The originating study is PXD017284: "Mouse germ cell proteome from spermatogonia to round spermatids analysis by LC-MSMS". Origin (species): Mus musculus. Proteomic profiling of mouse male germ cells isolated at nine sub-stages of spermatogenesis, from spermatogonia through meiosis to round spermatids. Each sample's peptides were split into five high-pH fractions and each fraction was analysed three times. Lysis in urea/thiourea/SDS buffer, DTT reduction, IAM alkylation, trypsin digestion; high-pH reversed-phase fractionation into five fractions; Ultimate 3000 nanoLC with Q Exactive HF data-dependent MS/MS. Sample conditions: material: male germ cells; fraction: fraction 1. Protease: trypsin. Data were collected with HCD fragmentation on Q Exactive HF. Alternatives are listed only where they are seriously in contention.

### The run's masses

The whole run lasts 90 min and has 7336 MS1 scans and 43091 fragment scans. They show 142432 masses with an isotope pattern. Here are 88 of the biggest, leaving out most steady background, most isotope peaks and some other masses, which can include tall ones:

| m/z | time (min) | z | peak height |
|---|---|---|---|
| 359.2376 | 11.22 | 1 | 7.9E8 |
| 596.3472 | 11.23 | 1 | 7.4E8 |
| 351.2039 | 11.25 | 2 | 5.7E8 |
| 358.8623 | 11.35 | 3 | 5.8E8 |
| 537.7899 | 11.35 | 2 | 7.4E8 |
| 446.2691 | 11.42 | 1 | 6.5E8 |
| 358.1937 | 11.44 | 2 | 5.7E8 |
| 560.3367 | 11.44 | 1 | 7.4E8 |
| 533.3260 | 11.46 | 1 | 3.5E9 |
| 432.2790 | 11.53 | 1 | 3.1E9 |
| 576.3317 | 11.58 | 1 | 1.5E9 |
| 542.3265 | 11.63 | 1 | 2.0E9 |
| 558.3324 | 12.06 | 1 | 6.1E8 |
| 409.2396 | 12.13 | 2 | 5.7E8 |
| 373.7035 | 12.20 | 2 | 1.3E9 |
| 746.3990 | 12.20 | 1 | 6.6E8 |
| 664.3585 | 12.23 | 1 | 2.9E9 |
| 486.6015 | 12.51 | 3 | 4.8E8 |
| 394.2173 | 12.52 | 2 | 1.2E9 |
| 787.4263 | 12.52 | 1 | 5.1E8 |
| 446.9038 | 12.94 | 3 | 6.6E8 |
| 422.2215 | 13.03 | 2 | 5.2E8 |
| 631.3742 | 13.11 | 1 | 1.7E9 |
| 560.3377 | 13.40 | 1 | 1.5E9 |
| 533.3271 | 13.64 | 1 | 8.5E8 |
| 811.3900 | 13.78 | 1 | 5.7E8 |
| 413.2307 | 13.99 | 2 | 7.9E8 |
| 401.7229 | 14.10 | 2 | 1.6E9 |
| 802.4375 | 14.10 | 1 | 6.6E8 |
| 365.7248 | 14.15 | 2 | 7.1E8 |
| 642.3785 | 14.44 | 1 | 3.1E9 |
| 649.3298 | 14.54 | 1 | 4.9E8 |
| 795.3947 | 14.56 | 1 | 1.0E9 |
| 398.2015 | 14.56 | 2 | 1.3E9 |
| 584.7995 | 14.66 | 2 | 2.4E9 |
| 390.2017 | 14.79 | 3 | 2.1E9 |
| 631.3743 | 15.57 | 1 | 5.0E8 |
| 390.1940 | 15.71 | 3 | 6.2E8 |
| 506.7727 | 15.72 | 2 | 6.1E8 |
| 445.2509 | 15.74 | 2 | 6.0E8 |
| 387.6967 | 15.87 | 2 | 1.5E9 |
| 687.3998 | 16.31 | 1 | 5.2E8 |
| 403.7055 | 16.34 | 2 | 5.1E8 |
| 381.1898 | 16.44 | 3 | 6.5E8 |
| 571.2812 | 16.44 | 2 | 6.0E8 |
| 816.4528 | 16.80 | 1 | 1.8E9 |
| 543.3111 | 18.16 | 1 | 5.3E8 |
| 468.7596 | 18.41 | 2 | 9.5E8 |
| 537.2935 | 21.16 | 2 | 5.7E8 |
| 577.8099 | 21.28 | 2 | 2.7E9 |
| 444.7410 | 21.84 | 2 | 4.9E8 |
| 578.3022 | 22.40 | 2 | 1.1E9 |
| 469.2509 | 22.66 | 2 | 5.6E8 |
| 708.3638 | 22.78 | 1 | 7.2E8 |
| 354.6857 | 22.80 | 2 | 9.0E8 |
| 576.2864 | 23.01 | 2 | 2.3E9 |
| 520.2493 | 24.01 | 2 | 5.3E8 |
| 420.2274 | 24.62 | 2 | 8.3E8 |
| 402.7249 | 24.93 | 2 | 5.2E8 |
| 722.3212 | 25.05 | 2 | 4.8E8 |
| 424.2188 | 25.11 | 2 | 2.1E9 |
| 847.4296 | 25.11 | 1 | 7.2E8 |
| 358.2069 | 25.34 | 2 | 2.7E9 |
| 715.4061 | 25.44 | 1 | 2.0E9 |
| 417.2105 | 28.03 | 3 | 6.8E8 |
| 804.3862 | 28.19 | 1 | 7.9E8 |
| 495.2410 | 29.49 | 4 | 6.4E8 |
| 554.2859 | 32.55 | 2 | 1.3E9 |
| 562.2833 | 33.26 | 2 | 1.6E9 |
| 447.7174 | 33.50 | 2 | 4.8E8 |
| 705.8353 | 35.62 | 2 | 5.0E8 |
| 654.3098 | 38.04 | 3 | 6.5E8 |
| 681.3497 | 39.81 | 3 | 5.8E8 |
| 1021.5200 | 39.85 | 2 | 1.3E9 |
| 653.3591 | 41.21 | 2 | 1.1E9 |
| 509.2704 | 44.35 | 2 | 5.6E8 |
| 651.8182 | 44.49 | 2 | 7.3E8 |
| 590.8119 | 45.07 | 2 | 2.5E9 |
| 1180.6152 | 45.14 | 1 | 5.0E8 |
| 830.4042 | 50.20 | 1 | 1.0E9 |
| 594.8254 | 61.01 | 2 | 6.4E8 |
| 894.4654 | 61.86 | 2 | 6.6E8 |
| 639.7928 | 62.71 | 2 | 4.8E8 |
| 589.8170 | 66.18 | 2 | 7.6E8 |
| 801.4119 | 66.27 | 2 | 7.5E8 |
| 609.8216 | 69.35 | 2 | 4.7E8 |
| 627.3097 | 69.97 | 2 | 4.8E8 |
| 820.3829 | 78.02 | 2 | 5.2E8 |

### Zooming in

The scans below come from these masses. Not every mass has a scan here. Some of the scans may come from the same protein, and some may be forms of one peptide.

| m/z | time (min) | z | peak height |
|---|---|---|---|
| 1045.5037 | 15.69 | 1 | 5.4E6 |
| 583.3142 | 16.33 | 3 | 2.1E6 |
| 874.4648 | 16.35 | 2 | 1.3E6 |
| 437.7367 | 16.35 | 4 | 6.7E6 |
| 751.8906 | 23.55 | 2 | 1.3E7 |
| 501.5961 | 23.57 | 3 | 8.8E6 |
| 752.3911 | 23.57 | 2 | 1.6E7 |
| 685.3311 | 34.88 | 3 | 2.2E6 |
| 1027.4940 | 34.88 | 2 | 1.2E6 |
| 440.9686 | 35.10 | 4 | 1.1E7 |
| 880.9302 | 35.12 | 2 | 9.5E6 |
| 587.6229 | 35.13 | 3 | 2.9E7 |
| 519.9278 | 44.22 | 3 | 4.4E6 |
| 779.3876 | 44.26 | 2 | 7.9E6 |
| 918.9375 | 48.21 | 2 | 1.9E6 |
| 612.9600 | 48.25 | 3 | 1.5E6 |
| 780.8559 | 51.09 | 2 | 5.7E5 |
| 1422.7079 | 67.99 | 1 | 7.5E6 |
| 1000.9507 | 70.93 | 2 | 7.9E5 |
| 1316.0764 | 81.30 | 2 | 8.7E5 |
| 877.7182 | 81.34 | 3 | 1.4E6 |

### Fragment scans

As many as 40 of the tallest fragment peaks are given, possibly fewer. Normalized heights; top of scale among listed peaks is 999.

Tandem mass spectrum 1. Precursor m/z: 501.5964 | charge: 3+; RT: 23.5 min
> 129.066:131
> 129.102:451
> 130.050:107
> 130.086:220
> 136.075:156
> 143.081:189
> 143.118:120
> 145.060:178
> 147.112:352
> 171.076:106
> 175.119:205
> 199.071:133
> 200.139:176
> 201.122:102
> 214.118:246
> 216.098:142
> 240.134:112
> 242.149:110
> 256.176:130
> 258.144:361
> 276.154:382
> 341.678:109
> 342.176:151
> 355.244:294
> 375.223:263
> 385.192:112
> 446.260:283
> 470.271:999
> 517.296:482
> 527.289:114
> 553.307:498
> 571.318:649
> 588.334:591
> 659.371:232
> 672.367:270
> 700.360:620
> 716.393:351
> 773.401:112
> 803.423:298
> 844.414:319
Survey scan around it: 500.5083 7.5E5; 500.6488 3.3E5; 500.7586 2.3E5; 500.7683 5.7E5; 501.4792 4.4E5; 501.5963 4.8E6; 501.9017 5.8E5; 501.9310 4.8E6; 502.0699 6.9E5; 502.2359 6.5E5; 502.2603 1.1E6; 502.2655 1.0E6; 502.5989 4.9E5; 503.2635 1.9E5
Annotated peaks:
147.112: y1 +K
276.154: y2 +E
375.223: y3 +V
446.260: y4 +A
517.296: y5 +A
588.334: y6 +A
659.371: y7 +A
716.393: y8 +G
803.423: y9 +S
256.176: b2 +RV
355.244: b3 +V
470.271: b4 +D
571.318: b5 +T
700.360: b6 +E
844.414: b8 +SG
129.102: y1-H2O
130.086: y1-NH3
258.144: y2-H2O
553.307: b5-H2O
341.678: b6-H2O++
385.192: b7-H2O++
672.367: a6
129.066: int. GA
143.081: int. AA
145.060: int. SG
214.118: int. AAA
216.098: int. SGA
242.149: int. AAV
Leading candidate: RVVDTESGAAAAVEK (secure, 99%)

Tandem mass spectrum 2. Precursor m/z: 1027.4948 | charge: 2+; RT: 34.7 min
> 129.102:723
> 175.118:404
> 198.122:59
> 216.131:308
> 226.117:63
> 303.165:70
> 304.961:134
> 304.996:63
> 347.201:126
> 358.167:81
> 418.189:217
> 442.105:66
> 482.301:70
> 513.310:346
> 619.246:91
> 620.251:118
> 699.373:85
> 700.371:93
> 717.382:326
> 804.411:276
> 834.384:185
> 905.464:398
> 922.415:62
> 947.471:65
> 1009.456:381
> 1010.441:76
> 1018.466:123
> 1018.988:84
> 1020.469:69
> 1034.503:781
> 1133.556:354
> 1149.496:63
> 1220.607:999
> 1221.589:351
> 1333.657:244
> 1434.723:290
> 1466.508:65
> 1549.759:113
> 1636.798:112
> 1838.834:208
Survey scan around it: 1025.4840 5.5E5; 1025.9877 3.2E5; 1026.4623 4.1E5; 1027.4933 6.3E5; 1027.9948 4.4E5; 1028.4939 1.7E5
Annotated peaks:
175.118: y1 +R
347.201: y3 +AT
717.382: y7
804.411: y8 +S
905.464: y9 +T
1034.503: y10 +E
1133.556: y11 +V
1220.607: y12 +S
1434.723: y14 +TL
1549.759: y15 +D
1636.798: y16 +S
1838.834: y18 +SD
216.131: b2 +SK
303.165: b3 +S
418.189: b4 +D
620.251: b6 +SD
834.384: b8 +TL
1020.469: b10 +SV
1149.496: b11 +E
699.373: y7-H2O
700.371: y7-NH3
198.122: b2-H2O
1018.466: parent-H2O++
1018.988: parent-NH3++
Leading candidate: SKSDSDTLSVETSPSSVATR (secure, 99%)

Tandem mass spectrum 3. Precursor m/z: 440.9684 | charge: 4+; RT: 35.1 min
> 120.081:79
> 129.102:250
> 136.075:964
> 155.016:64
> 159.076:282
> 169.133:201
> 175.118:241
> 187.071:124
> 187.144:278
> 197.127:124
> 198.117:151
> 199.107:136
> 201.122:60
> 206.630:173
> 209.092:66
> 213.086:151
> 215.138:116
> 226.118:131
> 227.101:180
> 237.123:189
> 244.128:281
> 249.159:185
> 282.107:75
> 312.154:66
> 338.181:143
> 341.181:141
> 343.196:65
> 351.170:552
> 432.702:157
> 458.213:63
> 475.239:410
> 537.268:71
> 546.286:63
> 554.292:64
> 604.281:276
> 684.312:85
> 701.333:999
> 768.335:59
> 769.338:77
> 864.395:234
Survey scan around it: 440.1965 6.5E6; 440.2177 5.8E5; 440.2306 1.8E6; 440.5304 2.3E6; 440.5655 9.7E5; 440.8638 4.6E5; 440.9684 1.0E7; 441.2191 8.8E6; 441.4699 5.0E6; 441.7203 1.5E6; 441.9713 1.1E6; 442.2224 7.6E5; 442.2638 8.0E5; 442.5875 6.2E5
Annotated peaks:
175.118: y1 +R
338.181: y2 +Y
475.239: y3 +H
604.281: y4 +E
701.333: y5 +P
351.170: y5++
864.395: y6 +Y
432.702: y6++
244.128: b2 +KD
341.181: b3 +P
554.292: b5 +VN
458.213: y3-NH3
684.312: y5-NH3
226.118: b2-H2O
227.101: b2-NH3
537.268: b5-NH3
169.133: int. PV-CO
187.144: int. TL-CO
197.127: int. PV
213.086: int. DP
215.138: int. TL
312.154: int. DPV
136.075: imm(Y)
Leading candidate: KDPVNETLYPEHYR (secure, 99%)

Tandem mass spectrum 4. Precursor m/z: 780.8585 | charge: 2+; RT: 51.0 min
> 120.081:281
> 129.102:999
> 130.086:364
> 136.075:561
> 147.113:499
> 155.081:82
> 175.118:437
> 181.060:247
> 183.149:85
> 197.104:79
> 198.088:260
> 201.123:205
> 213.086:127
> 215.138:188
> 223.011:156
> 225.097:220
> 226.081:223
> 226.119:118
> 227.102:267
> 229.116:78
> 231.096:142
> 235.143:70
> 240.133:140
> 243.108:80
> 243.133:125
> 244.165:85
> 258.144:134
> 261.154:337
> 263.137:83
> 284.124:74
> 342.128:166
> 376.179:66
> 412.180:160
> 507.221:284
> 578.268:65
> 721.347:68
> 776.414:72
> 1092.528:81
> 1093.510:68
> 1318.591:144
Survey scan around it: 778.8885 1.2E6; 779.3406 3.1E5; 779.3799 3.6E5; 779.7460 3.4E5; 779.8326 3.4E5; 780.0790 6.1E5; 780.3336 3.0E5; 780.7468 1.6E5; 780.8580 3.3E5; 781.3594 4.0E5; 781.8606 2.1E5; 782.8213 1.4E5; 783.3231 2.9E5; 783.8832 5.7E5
Annotated peaks:
147.113: y1 +K
261.154: y2 +N
376.179: y3 +D
507.221: y4 +M
721.347: y6 +TI
1092.528: y9 +GQW
1318.591: y11 +PE
243.108: b2 +QN
129.102: y1-H2O
130.086: y1-NH3
225.097: b2-H2O
226.081: b2-NH3
284.124: int. PEG
412.180: int. PEGQ
Leading candidate: QNPEGQWTIMDNK (secure, 99%)

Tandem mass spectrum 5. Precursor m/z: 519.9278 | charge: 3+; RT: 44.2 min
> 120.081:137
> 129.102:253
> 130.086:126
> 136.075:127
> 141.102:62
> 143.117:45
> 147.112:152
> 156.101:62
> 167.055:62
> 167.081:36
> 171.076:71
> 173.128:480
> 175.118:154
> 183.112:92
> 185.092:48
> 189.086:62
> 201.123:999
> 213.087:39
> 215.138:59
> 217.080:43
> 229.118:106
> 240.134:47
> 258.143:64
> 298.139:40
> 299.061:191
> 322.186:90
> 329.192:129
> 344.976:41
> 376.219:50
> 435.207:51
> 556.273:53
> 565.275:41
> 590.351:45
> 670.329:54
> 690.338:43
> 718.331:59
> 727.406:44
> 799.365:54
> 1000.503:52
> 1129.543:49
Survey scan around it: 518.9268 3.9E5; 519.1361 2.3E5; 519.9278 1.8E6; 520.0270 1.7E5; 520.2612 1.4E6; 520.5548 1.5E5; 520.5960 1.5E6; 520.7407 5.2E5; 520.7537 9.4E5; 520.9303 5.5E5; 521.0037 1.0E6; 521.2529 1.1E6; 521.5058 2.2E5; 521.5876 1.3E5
Annotated peaks:
147.112: y1 +K
376.219: y3 +TQ
590.351: y5 +TL
727.406: y6 +H
1000.503: y9 +N[Deamidated]GT
1129.543: y10 +E
565.275: y10++
229.118: b2 +DL
129.102: y1-H2O
130.086: y1-NH3
258.143: y2-NH3
556.273: y10-H2O++
298.139: b3-H2O
201.123: a2
215.138: int. TL
Leading candidate: DLSLEN[Deamidated]GTHTLTQK (probable, 95%)

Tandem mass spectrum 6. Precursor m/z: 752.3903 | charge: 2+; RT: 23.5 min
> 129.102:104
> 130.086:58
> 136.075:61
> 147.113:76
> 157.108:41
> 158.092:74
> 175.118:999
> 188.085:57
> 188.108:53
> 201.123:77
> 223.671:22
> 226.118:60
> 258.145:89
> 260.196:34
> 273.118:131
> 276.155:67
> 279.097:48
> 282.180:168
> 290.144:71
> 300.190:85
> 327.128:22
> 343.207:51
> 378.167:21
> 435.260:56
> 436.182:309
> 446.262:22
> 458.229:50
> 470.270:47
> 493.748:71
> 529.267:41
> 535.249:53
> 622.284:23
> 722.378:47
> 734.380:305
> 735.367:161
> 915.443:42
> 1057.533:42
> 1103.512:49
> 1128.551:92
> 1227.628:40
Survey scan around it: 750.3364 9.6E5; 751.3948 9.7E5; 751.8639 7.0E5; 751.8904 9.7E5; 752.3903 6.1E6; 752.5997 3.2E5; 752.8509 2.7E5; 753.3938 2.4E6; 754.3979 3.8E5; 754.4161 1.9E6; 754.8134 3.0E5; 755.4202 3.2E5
Annotated peaks: none made
Leading candidate: no confident match

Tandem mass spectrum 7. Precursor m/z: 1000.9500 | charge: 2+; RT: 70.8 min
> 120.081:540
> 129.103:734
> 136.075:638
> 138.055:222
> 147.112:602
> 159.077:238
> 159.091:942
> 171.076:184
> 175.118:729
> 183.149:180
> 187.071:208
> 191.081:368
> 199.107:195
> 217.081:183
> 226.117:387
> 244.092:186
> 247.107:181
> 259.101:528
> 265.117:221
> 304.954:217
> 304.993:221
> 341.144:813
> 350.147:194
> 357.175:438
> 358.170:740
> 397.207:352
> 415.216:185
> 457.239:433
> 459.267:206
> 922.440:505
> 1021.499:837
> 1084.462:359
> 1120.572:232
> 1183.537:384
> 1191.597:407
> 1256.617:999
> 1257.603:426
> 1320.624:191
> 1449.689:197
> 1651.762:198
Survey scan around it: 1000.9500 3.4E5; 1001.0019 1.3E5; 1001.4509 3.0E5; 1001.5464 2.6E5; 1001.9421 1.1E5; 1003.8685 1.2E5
Annotated peaks:
175.118: y1 +R
459.267: y4 +VQG
922.440: y8
1021.499: y9 +V
1120.572: y10 +V
1191.597: y11 +A
1449.689: y13 +EE
1651.762: y15 +SD
350.147: b2 +YW
120.081: imm(F)
136.075: imm(Y)
159.091: imm(W)
Leading candidate: YWSDEEAVVNFSDVQGR (secure, 99%)

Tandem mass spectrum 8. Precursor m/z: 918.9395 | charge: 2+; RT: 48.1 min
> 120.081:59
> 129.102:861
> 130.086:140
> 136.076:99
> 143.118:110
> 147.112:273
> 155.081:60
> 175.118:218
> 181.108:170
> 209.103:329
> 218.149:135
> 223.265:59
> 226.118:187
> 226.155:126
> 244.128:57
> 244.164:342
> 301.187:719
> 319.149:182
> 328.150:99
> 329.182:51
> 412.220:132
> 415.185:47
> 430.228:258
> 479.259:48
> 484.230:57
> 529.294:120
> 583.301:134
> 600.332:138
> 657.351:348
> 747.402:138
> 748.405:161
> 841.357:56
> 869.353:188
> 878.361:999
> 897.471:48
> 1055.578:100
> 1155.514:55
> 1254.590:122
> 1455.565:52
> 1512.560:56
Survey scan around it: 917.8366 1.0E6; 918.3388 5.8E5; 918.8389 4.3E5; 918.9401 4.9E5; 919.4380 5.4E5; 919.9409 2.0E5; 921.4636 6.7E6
Annotated peaks:
147.112: y1 +K
218.149: y2 +A
841.357: y7
1155.514: y10 +SQV
1254.590: y11 +V
209.103: b2 +HA
484.230: b4 +QF
583.301: b5 +V
897.471: b8 +VSQ
129.102: y1-H2O
130.086: y1-NH3
329.182: y3-H2O
319.149: b3-H2O
181.108: a2
120.081: imm(F)
136.076: imm(Y)
Leading candidate: HAQFVVSQVESYDEAK (secure, 99%)

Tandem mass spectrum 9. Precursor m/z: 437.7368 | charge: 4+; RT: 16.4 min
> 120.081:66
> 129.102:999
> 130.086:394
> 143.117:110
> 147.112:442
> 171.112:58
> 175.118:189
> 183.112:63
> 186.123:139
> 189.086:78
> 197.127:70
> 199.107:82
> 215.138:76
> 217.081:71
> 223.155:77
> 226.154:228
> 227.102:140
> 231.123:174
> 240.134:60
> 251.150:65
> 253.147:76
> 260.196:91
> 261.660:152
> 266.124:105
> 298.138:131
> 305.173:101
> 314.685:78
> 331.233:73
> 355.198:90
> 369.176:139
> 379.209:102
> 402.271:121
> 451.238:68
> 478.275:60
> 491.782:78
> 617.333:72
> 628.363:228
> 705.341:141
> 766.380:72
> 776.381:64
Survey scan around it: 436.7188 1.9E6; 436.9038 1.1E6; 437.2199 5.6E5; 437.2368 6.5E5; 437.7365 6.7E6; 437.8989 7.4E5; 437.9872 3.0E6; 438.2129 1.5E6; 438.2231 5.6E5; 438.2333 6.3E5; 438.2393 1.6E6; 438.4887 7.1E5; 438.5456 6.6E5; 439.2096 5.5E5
Annotated peaks:
147.112: y1 +K
260.196: y2 +I
331.233: y3 +A
402.271: y4 +A
628.363: y6 +PE
314.685: y6++
379.209: y7++ +E
491.782: y9++ +PK
186.123: b2 +GK
451.238: b4 +HQ
766.380: b7 +VSE
129.102: y1-H2O
130.086: y1-NH3
305.173: b3-H2O
298.138: int. PEA
355.198: int. EPK
369.176: int. PEAA
Leading candidate: GKHQVSEPKEPEAAIK (secure, 99%)

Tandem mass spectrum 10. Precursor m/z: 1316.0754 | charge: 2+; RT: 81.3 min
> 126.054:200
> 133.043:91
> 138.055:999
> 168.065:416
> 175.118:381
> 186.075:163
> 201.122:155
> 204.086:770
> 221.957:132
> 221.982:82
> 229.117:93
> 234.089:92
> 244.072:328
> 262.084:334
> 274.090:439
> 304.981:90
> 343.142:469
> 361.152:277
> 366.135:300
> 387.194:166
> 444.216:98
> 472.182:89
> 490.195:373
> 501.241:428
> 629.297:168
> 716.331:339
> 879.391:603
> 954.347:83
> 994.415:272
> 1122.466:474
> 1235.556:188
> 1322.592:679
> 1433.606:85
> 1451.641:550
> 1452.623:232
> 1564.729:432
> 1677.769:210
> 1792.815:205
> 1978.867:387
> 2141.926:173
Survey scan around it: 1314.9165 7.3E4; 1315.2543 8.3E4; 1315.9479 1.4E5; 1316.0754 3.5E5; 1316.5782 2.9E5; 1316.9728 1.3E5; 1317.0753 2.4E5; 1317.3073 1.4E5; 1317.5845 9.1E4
Annotated peaks:
175.118: y1 +R
387.194: y3 +PD
444.216: y4 +G
501.241: y5 +G
629.297: y6 +Q
716.331: y7 +S
879.391: y8 +Y
994.415: y9 +D
1122.466: y10 +Q
1235.556: y11 +I
1322.592: y12 +S
1451.641: y13 +E
1564.729: y14 +L
1792.815: y16 +DL
1978.867: y18 +GE
2141.926: y19 +Y
262.084: b2 +C[Carbamidomethyl]T
361.152: b3 +V
490.195: b4 +E
954.347: b8
1433.606: y13-H2O
244.072: b2-H2O
343.142: b3-H2O
472.182: b4-H2O
133.043: a1
234.089: a2
201.122: int. TV
229.117: int. VE
Leading candidate: C[Carbamidomethyl]TVEYGEDLLESIQDYSQGGPDR (secure, 99%)

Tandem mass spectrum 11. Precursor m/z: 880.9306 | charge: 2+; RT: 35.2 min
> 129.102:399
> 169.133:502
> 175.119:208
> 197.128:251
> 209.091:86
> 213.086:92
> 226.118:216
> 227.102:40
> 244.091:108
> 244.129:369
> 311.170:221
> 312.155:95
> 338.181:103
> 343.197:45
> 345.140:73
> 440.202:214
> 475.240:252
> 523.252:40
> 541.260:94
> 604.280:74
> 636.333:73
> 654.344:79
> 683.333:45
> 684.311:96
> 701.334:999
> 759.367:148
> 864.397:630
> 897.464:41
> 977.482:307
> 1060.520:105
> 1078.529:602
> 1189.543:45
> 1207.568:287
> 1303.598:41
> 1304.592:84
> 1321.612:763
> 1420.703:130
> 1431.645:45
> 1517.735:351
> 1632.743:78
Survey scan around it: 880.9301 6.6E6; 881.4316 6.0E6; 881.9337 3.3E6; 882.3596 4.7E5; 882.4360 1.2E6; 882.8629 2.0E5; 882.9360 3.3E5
Same neutral mass as scan 3, at another charge and at about the same time. Recurring here: that scan's b2, y1, y2, y3, y4, y5 and y6.
Annotated peaks:
175.119: y1 +R
338.181: y2 +Y
475.240: y3 +H
604.280: y4 +E
701.334: y5 +P
864.397: y6 +Y
977.482: y7 +L
1078.529: y8 +T
1207.568: y9 +E
1321.612: y10 +N
1517.735: y12 +PV
759.367: y12++
244.129: b2 +KD
683.333: b6
897.464: b8 +TL
1060.520: b9 +Y
684.311: y5-NH3
1303.598: y10-H2O
1304.592: y10-NH3
226.118: b2-H2O
227.102: b2-NH3
169.133: int. PV-CO
197.128: int. PV
213.086: int. DP
244.091: int. NE
311.170: int. PVN
312.155: int. DPV
345.140: int. NET
541.260: int. PVNET
654.344: int. PVNETL
Leading candidate: KDPVNETLYPEHYR (secure, 99%)

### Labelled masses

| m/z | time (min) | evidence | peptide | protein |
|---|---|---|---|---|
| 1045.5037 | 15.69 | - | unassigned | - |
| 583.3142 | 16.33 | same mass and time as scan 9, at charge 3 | GKHQVSEPKEPEAAIK | Dnmt1 |
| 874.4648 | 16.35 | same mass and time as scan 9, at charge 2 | GKHQVSEPKEPEAAIK | Dnmt1 |
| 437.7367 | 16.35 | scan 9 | GKHQVSEPKEPEAAIK | Dnmt1 |
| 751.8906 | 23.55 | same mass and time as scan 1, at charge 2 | RVVDTESGAAAAVEK | Dnmt1 |
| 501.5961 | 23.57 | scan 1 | RVVDTESGAAAAVEK | Dnmt1 |
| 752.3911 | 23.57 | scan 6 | unassigned | - |
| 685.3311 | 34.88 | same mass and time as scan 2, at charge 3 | SKSDSDTLSVETSPSSVATR | Dnmt1 |
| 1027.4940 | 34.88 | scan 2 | SKSDSDTLSVETSPSSVATR | Dnmt1 |
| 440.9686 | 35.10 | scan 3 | KDPVNETLYPEHYR | Dnmt1 |
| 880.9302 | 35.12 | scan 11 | KDPVNETLYPEHYR | Dnmt1 |
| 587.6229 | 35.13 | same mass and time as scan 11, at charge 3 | KDPVNETLYPEHYR | Dnmt1 |
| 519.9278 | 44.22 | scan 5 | DLSLEN[Deamidated]GTHTLTQK | Dnmt1 |
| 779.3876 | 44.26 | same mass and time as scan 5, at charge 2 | DLSLEN[Deamidated]GTHTLTQK | Dnmt1 |
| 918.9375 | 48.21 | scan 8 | HAQFVVSQVESYDEAK | Dnmt1 |
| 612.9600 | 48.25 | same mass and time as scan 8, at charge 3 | HAQFVVSQVESYDEAK | Dnmt1 |
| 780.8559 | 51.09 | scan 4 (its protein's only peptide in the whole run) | QNPEGQWTIMDNK | Cap-specific mRNA (nucleoside-2'-O-)-methyltransferase 1 (Q6A027) (rests on one peptide) |
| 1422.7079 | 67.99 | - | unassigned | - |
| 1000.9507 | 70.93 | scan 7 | YWSDEEAVVNFSDVQGR | Dnmt1 |
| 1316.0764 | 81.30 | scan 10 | C[Carbamidomethyl]TVEYGEDLLESIQDYSQGGPDR | Dnmt1 |
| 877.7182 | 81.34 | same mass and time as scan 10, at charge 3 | C[Carbamidomethyl]TVEYGEDLLESIQDYSQGGPDR | Dnmt1 |

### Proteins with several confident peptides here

- Scans 1, 2, 3, 5, 7, 8, 9, 10 and 11: 8 peptides of DNA (cytosine-5)-methyltransferase 1 (Dnmt1, P13864). These scans cover residues 89-102, 138-157, 202-216, 559-574, 965-978, 1046-1085 and 1123-1138 of its 1620 residues.